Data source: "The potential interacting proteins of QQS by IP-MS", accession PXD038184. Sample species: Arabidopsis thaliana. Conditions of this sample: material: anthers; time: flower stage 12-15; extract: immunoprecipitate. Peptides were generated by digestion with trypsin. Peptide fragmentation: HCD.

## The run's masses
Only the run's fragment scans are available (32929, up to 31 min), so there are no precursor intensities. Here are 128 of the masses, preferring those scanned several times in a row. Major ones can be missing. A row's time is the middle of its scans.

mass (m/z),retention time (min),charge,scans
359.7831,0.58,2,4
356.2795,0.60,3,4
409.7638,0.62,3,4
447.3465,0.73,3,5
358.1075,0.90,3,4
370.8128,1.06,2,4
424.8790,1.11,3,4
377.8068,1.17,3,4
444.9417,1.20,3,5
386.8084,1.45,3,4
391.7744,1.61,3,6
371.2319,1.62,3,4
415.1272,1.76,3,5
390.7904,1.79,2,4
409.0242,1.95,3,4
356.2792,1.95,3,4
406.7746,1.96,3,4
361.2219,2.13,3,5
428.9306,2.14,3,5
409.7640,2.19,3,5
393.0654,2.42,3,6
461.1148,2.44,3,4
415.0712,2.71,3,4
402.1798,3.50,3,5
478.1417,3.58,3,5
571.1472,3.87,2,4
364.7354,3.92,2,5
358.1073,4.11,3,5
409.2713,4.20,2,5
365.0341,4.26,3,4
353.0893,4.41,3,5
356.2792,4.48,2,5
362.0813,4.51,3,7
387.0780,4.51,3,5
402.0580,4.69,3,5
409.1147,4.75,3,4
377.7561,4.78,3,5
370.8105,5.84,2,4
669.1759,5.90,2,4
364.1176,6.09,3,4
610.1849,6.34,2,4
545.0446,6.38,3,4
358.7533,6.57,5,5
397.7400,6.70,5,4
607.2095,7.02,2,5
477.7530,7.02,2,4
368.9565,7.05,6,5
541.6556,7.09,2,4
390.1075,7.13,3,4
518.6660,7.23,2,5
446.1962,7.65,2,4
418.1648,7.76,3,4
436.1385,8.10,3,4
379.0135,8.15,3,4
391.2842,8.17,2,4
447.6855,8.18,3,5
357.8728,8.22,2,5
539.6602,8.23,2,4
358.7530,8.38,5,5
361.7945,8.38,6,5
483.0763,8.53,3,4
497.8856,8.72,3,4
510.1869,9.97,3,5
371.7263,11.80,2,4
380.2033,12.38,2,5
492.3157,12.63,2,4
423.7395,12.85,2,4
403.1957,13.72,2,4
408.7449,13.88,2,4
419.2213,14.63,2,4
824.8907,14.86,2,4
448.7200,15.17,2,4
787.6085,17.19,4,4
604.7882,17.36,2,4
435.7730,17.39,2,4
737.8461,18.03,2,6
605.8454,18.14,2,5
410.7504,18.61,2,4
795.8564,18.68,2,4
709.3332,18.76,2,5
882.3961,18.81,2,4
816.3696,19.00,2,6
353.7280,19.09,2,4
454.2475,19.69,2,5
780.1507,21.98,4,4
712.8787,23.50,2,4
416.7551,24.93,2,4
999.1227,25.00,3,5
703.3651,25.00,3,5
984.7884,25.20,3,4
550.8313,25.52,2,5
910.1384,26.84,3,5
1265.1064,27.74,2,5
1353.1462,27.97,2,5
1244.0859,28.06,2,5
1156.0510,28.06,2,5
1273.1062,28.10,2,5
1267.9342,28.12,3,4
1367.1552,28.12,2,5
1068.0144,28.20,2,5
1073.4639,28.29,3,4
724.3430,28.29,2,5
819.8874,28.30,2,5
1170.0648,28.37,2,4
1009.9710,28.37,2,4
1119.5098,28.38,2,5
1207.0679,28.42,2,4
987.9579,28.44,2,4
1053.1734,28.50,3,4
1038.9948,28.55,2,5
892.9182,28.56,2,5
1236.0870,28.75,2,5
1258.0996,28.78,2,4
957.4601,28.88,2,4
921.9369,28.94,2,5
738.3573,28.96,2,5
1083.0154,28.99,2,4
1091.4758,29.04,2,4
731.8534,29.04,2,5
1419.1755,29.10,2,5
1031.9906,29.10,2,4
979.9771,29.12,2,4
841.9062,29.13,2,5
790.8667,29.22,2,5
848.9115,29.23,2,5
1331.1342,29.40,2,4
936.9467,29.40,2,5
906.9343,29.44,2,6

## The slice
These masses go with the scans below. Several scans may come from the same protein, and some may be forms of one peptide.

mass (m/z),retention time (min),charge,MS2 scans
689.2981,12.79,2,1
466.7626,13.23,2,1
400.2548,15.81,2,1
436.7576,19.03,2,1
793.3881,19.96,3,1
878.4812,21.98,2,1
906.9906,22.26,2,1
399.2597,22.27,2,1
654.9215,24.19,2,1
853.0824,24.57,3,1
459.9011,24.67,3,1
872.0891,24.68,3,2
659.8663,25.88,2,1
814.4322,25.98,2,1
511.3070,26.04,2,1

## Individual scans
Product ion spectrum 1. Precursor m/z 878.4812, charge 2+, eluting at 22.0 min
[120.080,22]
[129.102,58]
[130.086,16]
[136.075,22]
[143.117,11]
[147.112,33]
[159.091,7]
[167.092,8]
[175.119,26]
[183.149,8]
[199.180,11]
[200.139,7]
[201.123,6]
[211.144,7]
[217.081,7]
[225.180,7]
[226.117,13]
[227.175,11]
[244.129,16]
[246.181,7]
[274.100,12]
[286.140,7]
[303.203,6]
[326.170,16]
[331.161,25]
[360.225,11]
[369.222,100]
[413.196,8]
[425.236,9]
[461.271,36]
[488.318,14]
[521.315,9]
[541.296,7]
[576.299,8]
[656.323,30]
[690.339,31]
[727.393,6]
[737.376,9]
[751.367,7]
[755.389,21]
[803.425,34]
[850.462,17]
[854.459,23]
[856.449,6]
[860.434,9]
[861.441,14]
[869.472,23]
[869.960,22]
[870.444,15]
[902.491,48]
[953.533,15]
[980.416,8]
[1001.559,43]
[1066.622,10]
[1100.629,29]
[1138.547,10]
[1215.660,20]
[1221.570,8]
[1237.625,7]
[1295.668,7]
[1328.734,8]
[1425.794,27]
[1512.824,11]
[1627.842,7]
Best hit: KDSPLDVVVINDTGGVK
Estimated probability: 0.99
Runners-up: -
Source protein: Glyceraldehyde-3-phosphate dehydrogenase GAPA2, chloroplastic (GAPA2, Q9LPW0)
Peak annotations:
y1-H2O	129.102
y1-NH3	130.086
y1	147.112
int. PL-CO	183.149
int. PL	211.144
int. DT	217.081
b2-H2O	226.117
b2	244.129
y2	246.181
y3	303.203
int. PLD	326.170
b3	331.161
y4	360.225
int. PLDV	425.236
y5	461.271
b5	541.296
y6	576.299
b6	656.323
y7	690.339
a7	727.393
b7-H2O	737.376
b7	755.389
y8	803.425
b8	854.459
parent-H2O²⁺	869.472
parent-NH3²⁺	869.960
y9	902.491
b9	953.533
y10	1001.559
b10	1066.622
y11	1100.629
y12	1215.660
b12	1295.668
y13	1328.734
y14	1425.794
y15	1512.824
y16	1627.842

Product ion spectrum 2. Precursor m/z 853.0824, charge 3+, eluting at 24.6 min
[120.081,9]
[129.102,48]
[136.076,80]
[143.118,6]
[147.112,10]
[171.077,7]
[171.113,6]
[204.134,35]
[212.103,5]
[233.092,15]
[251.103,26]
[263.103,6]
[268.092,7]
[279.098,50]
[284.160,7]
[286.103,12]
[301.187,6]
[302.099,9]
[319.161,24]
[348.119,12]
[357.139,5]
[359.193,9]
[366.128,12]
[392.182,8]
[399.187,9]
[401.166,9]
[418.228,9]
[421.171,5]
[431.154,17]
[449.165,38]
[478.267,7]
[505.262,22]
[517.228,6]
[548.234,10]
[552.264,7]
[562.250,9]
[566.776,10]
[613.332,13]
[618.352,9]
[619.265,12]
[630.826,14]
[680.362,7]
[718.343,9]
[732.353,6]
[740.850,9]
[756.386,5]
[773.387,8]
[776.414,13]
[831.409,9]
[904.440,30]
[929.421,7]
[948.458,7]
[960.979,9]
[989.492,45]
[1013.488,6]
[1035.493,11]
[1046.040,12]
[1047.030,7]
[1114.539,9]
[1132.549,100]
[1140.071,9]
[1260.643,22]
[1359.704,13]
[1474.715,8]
Best hit: YDSTLGIFDADVKPSGDSALSVDGK
Estimated probability: 0.99
Runners-up: -
Source protein: Glyceraldehyde-3-phosphate dehydrogenase GAPA2, chloroplastic (GAPA2, Q9LPW0)
Peak annotations:
imm F	120.081
y1-H2O	129.102
imm Y	136.076
int. LG-CO	143.118
y1	147.112
int. LG	171.113
y2	204.134
a2	251.103
int. FD	263.103
b2	279.098
int. DAD	302.099
y3	319.161
b3-H2O	348.119
int. PSGD	357.139
int. STLG	359.193
b3	366.128
int. DADV	401.166
y4	418.228
b4-H2O	449.165
y5	505.262
b5-H2O	562.250
y12²⁺	566.776
y6	618.352
b6-H2O	619.265
y13²⁺	630.826
y14²⁺	680.362
b7-H2O	732.353
y16²⁺	773.387
y8	776.414
y18²⁺	904.440
y10	948.458
y19²⁺	960.979
y20²⁺	989.492
y11	1035.493
y21²⁺	1046.040
y12-H2O	1114.539
y12	1132.549
y23²⁺	1140.071
y13	1260.643
y14	1359.704

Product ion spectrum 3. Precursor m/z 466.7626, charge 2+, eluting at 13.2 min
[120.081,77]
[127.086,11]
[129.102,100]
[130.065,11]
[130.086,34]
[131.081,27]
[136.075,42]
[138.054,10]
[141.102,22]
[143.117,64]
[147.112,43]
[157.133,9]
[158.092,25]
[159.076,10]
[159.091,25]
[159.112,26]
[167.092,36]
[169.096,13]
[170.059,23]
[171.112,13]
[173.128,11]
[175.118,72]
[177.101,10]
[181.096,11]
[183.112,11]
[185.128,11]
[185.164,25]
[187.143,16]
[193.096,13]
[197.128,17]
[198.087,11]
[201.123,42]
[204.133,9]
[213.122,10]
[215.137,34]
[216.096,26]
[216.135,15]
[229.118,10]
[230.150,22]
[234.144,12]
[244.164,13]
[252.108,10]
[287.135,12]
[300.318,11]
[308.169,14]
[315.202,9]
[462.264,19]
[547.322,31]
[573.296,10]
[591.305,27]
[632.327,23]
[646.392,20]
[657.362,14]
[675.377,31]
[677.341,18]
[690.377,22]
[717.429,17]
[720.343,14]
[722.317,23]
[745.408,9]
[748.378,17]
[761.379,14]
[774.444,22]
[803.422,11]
Best hit: (cam)-TGAVTTLGR
Estimated probability: 0.80
Runners-up: -
Source protein: Aspartokinase 1, chloroplastic (AK1, Q9LYU8), if the peptide is right
Peak annotations:
a1	131.081
y1-NH3	158.092
b1	159.076
y1	175.118
b2-H2O	198.087
b2	216.096
b3	287.135
y5	547.322
y6	646.392
y7	717.429
y8	774.444

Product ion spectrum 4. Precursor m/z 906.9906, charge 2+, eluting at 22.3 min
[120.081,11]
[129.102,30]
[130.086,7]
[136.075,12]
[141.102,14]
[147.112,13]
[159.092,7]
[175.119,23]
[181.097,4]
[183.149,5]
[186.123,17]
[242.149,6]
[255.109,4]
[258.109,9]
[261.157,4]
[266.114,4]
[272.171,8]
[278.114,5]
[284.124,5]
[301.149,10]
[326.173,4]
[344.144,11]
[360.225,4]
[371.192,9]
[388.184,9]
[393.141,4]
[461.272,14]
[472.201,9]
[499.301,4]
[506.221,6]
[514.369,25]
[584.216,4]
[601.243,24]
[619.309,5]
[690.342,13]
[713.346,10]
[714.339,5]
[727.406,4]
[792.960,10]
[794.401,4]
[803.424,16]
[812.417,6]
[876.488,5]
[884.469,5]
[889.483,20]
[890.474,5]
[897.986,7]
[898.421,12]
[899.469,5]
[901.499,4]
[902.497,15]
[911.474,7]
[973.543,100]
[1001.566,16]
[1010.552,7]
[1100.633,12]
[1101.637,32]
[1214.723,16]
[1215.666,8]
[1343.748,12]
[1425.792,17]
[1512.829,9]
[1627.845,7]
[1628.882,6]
Relative to scan 1, this peptide measures about 57.02 Da heavier. Shared peaks include scan 1's y8, y9, y10, y11, y12, y14, y15 and y16. Moved by the same mass: that scan's b2 to 301.149, b3 to 388.184, b6 to 713.346, b7 to 812.417, b8 to 911.474.
Best hit: (cam)-KDSPLDVVVINDTGGVK
Estimated probability: 0.85
Runners-up: -
Source protein: Glyceraldehyde-3-phosphate dehydrogenase GAPA2, chloroplastic (GAPA2, Q9LPW0)
Peak annotations:
y1-H2O	129.102
y1-NH3	130.086
y1	147.112
b1	186.123
b2-NH3	284.124
b2	301.149
int. PLD	326.173
y4	360.225
b3	388.184
y5	461.272
y7	690.342
b6	713.346
b7-H2O	794.401
y8	803.424
b7	812.417
y9-H2O	884.469
parent-H2O²⁺	897.986
y9	902.497
b8	911.474
y10	1001.566
b9	1010.552
y11	1100.633
y12	1215.666
y14	1425.792
y15	1512.829
y16	1627.845

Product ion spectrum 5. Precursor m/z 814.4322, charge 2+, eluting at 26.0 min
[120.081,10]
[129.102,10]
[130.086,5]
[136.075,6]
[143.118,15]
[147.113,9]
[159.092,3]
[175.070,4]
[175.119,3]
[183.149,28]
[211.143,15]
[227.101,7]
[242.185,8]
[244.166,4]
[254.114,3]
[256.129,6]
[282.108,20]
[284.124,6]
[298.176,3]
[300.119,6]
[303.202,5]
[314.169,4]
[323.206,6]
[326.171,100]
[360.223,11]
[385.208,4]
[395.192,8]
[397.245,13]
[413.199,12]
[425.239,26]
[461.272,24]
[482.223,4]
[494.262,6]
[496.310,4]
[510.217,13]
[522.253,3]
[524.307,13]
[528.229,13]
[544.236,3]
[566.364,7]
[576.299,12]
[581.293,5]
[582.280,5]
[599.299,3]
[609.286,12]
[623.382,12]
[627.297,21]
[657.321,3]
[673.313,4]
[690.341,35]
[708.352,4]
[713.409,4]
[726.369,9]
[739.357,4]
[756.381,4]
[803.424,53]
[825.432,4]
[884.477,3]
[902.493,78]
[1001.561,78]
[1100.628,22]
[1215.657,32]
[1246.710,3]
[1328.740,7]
Compared with scan 1, the neutral mass is about 128.10 Da lighter. Shared peaks include that scan's y6, y7, y8, y9, y10, y11, y12 and y13. Moved by the same mass: scan 1's b5 to 413.199 (b4 here), b6 to 528.229 (b5 here), b7 to 627.297 (b6 here), b8 to 726.369 (b7 here), b9 to 825.432 (b8 here).
Best hit: DSPLDVVVINDTGGVK
Estimated probability: 0.99
Runners-up: -
Source protein: Glyceraldehyde-3-phosphate dehydrogenase GAPA2, chloroplastic (GAPA2, Q9LPW0)
Peak annotations:
y1-H2O	129.102
y1-NH3	130.086
y1	147.113
a2	175.070
int. PL-CO	183.149
int. PL	211.143
b3-H2O	282.108
int. SPL	298.176
b3	300.119
y3	303.202
int. DVV	314.169
int. PLD	326.171
y4	360.223
a4	385.208
b4-H2O	395.192
b4	413.199
int. PLDV	425.239
y5	461.272
b5-H2O	510.217
int. PLDVV	524.307
b5	528.229
y6	576.299
a6	599.299
b6-H2O	609.286
b6	627.297
y7-NH3	673.313
y7	690.341
b7-H2O	708.352
b7	726.369
y8	803.424
b8	825.432
y9-H2O	884.477
y9	902.493
y10	1001.561
y11	1100.628
y12	1215.657
y13	1328.740

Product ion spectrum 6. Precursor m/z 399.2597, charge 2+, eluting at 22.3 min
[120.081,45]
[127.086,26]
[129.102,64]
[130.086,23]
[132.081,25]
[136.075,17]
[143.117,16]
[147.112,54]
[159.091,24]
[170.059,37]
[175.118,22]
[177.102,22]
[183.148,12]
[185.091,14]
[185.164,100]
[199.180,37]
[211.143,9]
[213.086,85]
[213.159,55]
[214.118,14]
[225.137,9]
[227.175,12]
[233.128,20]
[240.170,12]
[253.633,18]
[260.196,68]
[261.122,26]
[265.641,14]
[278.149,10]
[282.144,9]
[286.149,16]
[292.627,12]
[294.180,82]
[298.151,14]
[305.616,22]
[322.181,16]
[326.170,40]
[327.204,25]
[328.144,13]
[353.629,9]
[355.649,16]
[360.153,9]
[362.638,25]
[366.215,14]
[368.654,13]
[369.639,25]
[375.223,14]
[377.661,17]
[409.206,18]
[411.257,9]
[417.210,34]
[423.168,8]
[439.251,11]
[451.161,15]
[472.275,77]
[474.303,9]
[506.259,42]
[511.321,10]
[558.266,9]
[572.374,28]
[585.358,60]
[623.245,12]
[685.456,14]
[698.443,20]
Best hit: VLLPDLK
Estimated probability: 0.99
Runners-up: -
Source protein: Dynamin-related protein 3A (DRP3A, Q8S944)
Peak annotations:
y1-H2O	129.102
y1-NH3	130.086
y1	147.112
a2	185.164
b2	213.159
y2	260.196
int. LPD	326.170
y3	375.223
int. LLPD	439.251
y4	472.275
y5	585.358
y6	698.443

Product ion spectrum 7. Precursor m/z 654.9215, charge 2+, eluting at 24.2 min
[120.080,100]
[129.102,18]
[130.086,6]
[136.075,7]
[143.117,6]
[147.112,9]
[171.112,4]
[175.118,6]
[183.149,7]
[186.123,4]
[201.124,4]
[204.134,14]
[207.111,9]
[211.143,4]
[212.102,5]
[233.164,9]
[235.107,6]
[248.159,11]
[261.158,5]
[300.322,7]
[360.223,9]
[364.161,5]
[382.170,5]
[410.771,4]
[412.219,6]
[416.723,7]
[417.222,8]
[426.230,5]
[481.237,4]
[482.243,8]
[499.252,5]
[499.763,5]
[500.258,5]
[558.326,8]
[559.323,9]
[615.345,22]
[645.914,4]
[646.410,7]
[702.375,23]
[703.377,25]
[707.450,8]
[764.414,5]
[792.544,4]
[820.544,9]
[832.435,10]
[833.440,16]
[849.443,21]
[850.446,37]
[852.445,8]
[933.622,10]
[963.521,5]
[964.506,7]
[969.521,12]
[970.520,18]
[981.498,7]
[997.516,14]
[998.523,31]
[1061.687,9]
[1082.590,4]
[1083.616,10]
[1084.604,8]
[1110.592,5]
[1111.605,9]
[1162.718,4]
Best hit: RPLVLQLLQTK
Estimated probability: 0.90
Runners-up: -
Source protein: Dynamin-related protein 3A (DRP3A, Q8S944)
Peak annotations:
y1-H2O	129.102
y1-NH3	130.086
y1	147.112
y2	248.159
b7²⁺	410.771
parent-H2O²⁺	645.914
parent-NH3²⁺	646.410
b6	707.450
a7	792.544
b7	820.544
b8	933.622
b9	1061.687
b10	1162.718

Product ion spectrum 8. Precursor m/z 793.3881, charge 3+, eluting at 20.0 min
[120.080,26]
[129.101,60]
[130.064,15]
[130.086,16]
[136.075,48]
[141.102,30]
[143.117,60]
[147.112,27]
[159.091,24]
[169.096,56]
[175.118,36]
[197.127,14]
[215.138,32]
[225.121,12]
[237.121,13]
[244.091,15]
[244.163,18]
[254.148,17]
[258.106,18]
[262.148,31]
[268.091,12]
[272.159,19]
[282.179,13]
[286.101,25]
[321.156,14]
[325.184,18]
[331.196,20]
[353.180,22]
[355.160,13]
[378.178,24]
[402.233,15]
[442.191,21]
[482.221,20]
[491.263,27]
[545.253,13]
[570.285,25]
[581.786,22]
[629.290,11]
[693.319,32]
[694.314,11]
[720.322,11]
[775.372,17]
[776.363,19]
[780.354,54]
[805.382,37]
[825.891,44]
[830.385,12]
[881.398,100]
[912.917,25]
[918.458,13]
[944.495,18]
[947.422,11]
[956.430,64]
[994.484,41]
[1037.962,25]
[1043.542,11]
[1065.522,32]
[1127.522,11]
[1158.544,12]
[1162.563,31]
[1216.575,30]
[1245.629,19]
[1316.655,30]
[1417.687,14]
Best hit: ELQEFKPASDAPAITSSDLGC(pam)K
Estimated probability: 0.40
Runners-up: -
Source protein: Cysteine proteinase inhibitor 6 (CYS6, Q8H0X6), if the peptide is right
Peak annotations:
imm F	120.080
y1-H2O	129.101
y1-NH3	130.086
y1	147.112
a2	215.138
b2-H2O	225.121
int. PAI	282.179
y2	321.156
b3-H2O	353.180
int. DAPA	355.160
y3	378.178
int. PASDA	442.191
b4-H2O	482.221
y4	491.263
y11²⁺	581.786
b5-H2O	629.290
y6	693.319
y7	780.354
y8	881.398
y9	994.484
y10	1065.522
b10-H2O	1127.522
y11	1162.563
b11	1216.575

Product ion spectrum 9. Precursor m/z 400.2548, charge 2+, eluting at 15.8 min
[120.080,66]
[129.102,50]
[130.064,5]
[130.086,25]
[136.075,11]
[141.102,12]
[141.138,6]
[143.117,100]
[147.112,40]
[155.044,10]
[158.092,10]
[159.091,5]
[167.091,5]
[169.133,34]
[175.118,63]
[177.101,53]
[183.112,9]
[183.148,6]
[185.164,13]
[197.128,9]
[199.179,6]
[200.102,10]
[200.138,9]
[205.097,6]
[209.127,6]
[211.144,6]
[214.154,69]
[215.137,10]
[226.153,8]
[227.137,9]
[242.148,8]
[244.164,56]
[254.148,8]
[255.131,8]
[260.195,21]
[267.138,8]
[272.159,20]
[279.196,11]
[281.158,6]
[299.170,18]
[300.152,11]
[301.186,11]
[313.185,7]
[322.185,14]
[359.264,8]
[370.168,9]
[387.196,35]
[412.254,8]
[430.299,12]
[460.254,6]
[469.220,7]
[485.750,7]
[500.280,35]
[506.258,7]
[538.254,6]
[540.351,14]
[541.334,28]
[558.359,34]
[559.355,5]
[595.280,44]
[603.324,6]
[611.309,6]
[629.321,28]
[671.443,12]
Best hit: QLKVSPK
Estimated probability: 0.60
Runners-up: LQQIGIK (prob. 0.05)
Peak annotations, taking the likeliest candidate:
y1-H2O	129.102
y1-NH3	130.086
y1	147.112
a2	214.154
b4-H2O²⁺	226.153
y2-NH3	227.137
b2	242.148
y2	244.164
y3-H2O	313.185
y4-H2O	412.254
y5-H2O	540.351
y5-NH3	541.334
y5	558.359
y6	671.443

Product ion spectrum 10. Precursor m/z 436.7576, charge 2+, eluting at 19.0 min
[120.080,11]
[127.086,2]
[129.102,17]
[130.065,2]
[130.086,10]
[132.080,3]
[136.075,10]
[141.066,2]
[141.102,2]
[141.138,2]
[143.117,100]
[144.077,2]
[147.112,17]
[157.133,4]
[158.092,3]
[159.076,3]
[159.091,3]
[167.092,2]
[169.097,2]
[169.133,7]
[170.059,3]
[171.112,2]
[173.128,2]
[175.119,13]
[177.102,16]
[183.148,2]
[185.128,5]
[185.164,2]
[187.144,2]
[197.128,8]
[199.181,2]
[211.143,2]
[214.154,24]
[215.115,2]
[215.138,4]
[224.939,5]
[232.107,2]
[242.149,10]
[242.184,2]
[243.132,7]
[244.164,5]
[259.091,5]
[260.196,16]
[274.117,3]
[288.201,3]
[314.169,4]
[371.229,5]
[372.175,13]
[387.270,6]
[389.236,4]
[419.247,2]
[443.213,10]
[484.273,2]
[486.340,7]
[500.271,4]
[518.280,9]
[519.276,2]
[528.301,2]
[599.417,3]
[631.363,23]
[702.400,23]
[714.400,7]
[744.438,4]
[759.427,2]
Best hit: (cam)-LALEEIK
Estimated probability: 0.90
Runners-up: -
Source protein: Large ribosomal subunit protein uL3z (ARP1, P17094)
Peak annotations:
y1-H2O	129.102
y1-NH3	130.086
a1	143.117
y1	147.112
int. AL-CO	157.133
b1	171.112
int. AL	185.128
a2	214.154
int. LE-CO	215.138
b2	242.149
y2-H2O	242.184
int. LE	243.132
int. EE	259.091
y2	260.196
int. ALE	314.169
y3-H2O	371.229
int. LEE	372.175
y3	389.236
int. ALEE	443.213
b4	484.273
y4-H2O	500.271
y4	518.280
y5	631.363
y6	702.400

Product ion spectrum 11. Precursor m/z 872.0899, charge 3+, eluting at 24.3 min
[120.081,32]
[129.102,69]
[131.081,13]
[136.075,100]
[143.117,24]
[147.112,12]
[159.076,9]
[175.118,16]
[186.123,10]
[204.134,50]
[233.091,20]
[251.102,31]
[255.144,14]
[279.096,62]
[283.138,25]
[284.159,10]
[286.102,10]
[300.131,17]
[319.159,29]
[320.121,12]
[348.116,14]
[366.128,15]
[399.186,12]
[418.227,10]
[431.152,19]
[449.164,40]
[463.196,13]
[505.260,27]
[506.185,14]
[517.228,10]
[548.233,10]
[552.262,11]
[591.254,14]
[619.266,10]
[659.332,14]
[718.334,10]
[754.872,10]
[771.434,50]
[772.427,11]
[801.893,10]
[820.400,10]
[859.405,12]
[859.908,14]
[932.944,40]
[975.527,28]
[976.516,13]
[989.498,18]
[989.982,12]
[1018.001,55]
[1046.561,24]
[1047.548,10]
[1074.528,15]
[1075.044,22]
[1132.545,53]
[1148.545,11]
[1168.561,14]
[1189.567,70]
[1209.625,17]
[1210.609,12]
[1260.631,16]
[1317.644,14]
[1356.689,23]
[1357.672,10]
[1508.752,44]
Best hit: YDSTLGIFDADVKPSGD(cam)SALSVDGK
Estimated probability: 0.45
Runners-up: YDSTLGIFDAD(cam)VKPSGDSALSVDGK (prob. 0.15)
Source protein: Glyceraldehyde-3-phosphate dehydrogenase GAPA2, chloroplastic (GAPA2, Q9LPW0), if the peptide is right
Peak annotations, taking the likeliest candidate:
imm F	120.081
y1-H2O	129.102
int. SA-CO	131.081
imm Y	136.075
y1	147.112
int. SA	159.076
y2-H2O	186.123
y2	204.134
a2	251.102
b2	279.096
y3	319.159
b3-H2O	348.116
b3	366.128
y4	418.227
b4-H2O	449.164
y5	505.260
b6-H2O	619.266
y13²⁺	659.332
y16²⁺	801.893
y17²⁺	859.405
y17²⁺ M+1	859.908
y18²⁺	932.944
y19²⁺	989.498
y20²⁺	1018.001
y21²⁺	1074.528
b22²⁺	1148.545
y12	1189.567
y13	1317.644

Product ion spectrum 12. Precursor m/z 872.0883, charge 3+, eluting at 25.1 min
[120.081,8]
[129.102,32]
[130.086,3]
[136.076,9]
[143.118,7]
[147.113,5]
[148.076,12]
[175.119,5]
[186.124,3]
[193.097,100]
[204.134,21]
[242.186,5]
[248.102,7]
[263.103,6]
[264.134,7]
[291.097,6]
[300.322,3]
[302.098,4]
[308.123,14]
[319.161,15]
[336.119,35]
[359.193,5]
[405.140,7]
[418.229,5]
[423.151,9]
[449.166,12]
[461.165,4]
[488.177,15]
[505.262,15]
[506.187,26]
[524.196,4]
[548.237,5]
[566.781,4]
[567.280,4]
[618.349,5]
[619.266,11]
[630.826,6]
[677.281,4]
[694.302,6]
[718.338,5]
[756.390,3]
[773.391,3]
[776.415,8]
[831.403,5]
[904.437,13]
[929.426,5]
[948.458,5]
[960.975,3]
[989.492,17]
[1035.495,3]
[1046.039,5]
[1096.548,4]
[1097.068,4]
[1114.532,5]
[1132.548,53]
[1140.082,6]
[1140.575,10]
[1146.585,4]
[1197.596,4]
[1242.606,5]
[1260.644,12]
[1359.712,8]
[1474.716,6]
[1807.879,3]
Compared with scan 2, this peptide measures about 57.02 Da heavier. Recurring here: scan 2's y13²⁺, y14, y16²⁺, y18²⁺, y19²⁺, y20²⁺, y21²⁺ and y23²⁺. Shifted by that mass: that scan's b2 to 336.119, b3 to 423.151.
Best hit: (cam)-YDSTLGIFDADVKPSGDSALSVDGK
Estimated probability: 0.55
Runners-up: YD(cam)STLGIFDADVKPSGDSALSVDGK (prob. 0.30)
Source protein: Glyceraldehyde-3-phosphate dehydrogenase GAPA2, chloroplastic (GAPA2, Q9LPW0)
Peak annotations, taking the likeliest candidate:
imm F	120.081
y1-H2O	129.102
y1-NH3	130.086
imm Y	136.076
y1	147.113
y2-H2O	186.124
a1	193.097
y2	204.134
int. FD	263.103
int. DAD	302.098
a2	308.123
y3	319.161
b2	336.119
int. STLG	359.193
b3-H2O	405.140
y4	418.229
b3	423.151
int. FDAD	449.166
y5	505.262
b4-H2O	506.187
b4	524.196
y12²⁺	566.781
y12²⁺ M+1	567.280
y6	618.349
b5-H2O	619.266
y13²⁺	630.826
b6	694.302
y16²⁺	773.391
y8	776.415
y18²⁺	904.437
y10	948.458
y19²⁺	960.975
y20²⁺	989.492
y11	1035.495
y21²⁺	1046.039
y22²⁺	1096.548
y12-H2O	1114.532
y12	1132.548
y23²⁺	1140.082
y23²⁺ M+1	1140.575
y24²⁺	1197.596
y13	1260.644
y14	1359.712
y18	1807.879

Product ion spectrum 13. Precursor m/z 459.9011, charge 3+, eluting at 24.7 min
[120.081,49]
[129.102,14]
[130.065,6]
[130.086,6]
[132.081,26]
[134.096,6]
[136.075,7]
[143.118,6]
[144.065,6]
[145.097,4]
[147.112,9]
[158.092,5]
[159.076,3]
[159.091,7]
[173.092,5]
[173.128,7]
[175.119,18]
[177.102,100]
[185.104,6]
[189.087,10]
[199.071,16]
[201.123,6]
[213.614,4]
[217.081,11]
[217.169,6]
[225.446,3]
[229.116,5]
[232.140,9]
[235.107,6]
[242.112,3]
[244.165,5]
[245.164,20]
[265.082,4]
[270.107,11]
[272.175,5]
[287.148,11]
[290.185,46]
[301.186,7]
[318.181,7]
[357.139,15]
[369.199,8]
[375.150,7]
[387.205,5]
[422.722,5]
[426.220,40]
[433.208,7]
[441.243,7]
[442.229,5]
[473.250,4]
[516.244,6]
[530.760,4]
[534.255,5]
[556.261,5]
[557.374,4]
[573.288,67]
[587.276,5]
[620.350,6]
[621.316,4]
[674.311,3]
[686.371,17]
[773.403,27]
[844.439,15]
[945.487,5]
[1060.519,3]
Best hit: (cam)-FIDTASIFGHGR
Estimated probability: 0.70
Runners-up: -
Source protein: Large ribosomal subunit protein uL3z (ARP1, P17094), if the peptide is right
Peak annotations:
imm F	120.081
int. TA-CO	145.097
y1-NH3	158.092
int. AS	159.076
int. TA	173.092
int. SI-CO	173.128
y1	175.119
a1	177.102
y3²⁺	185.104
int. DT-CO	189.087
int. DT-H2O	199.071
int. SI	201.123
y4²⁺	213.614
int. DT	217.081
int. ID	229.116
y2	232.140
y5²⁺	287.148
a2	290.185
b2	318.181
y3	369.199
int. DTAS	375.150
y7²⁺	387.205
y8²⁺	422.722
y4	426.220
b3	433.208
y9²⁺	473.250
b4-H2O	516.244
y10²⁺	530.760
b4	534.255
y5-NH3	556.261
y5	573.288
b5-H2O	587.276
b6-H2O	674.311
y6	686.371
y7	773.403
y8	844.439
y9	945.487
y10	1060.519

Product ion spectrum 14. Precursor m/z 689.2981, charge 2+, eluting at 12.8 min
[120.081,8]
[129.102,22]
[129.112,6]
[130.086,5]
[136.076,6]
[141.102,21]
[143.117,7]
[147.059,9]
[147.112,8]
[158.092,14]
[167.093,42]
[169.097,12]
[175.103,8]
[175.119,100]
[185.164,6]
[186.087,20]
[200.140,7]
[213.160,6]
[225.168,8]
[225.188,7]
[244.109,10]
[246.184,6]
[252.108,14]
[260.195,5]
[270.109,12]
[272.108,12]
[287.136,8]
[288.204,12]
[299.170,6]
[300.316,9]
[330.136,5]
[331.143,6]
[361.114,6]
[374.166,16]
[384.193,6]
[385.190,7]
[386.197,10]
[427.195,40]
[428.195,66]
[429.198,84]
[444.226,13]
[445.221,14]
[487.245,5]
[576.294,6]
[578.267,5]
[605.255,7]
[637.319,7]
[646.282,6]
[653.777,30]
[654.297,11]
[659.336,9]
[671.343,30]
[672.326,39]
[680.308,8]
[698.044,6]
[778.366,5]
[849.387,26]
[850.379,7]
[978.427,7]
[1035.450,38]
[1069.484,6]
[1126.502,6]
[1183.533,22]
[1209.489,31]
Best hit: APC(pam)GEGTNTWDR
Estimated probability: 0.75
Runners-up: -
Source protein: Small ribosomal subunit protein uS10z/uS10x (RPS20A, P49200) (or a close relative), if the peptide is right
Peak annotations:
imm R	129.112
a2	141.102
y1-NH3	158.092
b2	169.097
y1	175.119
int. GTNT	374.166
y10²⁺	605.255
y11²⁺	653.777
y7	849.387
y8	978.427
y9	1035.450
y10	1209.489

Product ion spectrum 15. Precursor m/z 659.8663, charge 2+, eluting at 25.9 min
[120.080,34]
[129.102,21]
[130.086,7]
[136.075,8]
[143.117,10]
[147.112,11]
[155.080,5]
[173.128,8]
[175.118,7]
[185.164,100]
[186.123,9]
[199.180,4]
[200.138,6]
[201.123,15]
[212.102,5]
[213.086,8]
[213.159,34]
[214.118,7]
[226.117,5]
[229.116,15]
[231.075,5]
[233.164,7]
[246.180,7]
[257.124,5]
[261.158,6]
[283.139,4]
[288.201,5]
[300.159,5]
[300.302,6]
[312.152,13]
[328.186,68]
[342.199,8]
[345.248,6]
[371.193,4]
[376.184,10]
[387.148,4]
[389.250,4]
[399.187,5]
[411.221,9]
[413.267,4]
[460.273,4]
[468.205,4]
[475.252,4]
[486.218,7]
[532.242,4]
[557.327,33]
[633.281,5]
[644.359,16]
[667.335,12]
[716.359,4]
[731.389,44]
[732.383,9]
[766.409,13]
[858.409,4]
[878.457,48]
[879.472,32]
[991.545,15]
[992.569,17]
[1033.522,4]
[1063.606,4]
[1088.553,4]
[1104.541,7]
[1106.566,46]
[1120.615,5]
Best hit: VIDLFSSPDVVK
Estimated probability: 0.99
Runners-up: -
Source protein: Small ribosomal subunit protein uS10z/uS10x (RPS20A, P49200) (or a close relative)
Peak annotations:
imm F	120.080
y1-H2O	129.102
y1-NH3	130.086
y1	147.112
a2	185.164
int. ID-CO	201.123
int. PD	213.086
b2	213.159
int. ID	229.116
int. LF-CO	233.164
y2	246.180
int. LF	261.158
int. PDV	312.152
b3	328.186
int. IDL	342.199
y3	345.248
int. DLF	376.184
int. SSPD	387.148
int. SPDV	399.187
int. PDVV	411.221
y4	460.273
y5	557.327
y6	644.359
y7	731.389
y8	878.457
y9	991.545
y10-H2O	1088.553
y10	1106.566

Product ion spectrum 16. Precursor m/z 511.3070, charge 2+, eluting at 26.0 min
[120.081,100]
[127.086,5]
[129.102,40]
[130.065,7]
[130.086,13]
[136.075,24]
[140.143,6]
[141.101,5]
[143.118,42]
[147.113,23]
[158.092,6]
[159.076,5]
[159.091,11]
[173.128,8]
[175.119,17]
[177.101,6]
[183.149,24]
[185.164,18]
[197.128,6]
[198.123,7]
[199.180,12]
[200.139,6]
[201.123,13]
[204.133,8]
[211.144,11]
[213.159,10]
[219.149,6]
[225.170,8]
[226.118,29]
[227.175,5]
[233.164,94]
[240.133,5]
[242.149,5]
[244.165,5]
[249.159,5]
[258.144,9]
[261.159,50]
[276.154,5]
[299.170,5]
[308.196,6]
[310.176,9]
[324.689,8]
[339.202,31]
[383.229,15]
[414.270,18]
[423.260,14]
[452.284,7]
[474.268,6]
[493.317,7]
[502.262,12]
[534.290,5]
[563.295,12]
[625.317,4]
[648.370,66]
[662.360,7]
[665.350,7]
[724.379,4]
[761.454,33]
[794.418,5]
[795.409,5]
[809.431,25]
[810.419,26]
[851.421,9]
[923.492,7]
Best hit: FIIPQLYK
Estimated probability: 0.98
Runners-up: -
Source protein: Putative BPI/LBP family protein At1g04970 (At1g04970, Q9MAU5)
Peak annotations:
imm F	120.081
y1-H2O	129.102
y1-NH3	130.086
imm Y	136.075
y1	147.113
int. IP-CO	183.149
int. PQ-CO	198.123
int. II-CO	199.180
int. IP	211.144
int. PQ	226.118
int. II	227.175
a2	233.164
int. QL	242.149
b2	261.159
y2	310.176
y5²⁺	324.689
int. IPQ	339.202
y3	423.260
int. IIPQ	452.284
int. PQLY	502.262
y4-NH3	534.290
y5	648.370
y6	761.454

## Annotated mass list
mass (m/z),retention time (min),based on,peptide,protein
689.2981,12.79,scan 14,APC(pam)GEGTNTWDR (uncertain),"RPS20A (or a close relative), if the peptide is right"
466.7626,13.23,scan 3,(cam)-TGAVTTLGR (uncertain),"AK1, if the peptide is right"
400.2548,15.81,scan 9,QLKVSPK (uncertain),-
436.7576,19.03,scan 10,(cam)-LALEEIK,ARP1
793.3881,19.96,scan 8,ELQEFKPASDAPAITSSDLGC(pam)K (only a guess),"CYS6, if the peptide is right"
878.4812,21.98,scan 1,KDSPLDVVVINDTGGVK,GAPA2
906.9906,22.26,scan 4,(cam)-KDSPLDVVVINDTGGVK,GAPA2
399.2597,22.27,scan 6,VLLPDLK,DRP3A
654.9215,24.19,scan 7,RPLVLQLLQTK,DRP3A
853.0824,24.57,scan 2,YDSTLGIFDADVKPSGDSALSVDGK,GAPA2
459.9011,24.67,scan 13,(cam)-FIDTASIFGHGR (uncertain),"ARP1, if the peptide is right"
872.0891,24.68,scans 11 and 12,(cam)-YDSTLGIFDADVKPSGDSALSVDGK (site uncertain),GAPA2
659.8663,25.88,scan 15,VIDLFSSPDVVK,RPS20A (or a close relative)
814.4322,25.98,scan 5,DSPLDVVVINDTGGVK,GAPA2
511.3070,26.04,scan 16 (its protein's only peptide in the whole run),FIIPQLYK,At1g04970 (rests on one peptide)

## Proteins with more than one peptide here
- Scans 1, 2, 4, 5 and 12: 3 peptides of Glyceraldehyde-3-phosphate dehydrogenase GAPA2, chloroplastic (GAPA2, Q9LPW0). These scans cover residues 87-103 and 111-135 of its 399 residues. Scan 11 may belong here too.
- Scans 6 and 7: 2 peptides of Dynamin-related protein 3A (DRP3A, Q8S944). These scans cover residues 95-105 and 327-333 of its 808 residues.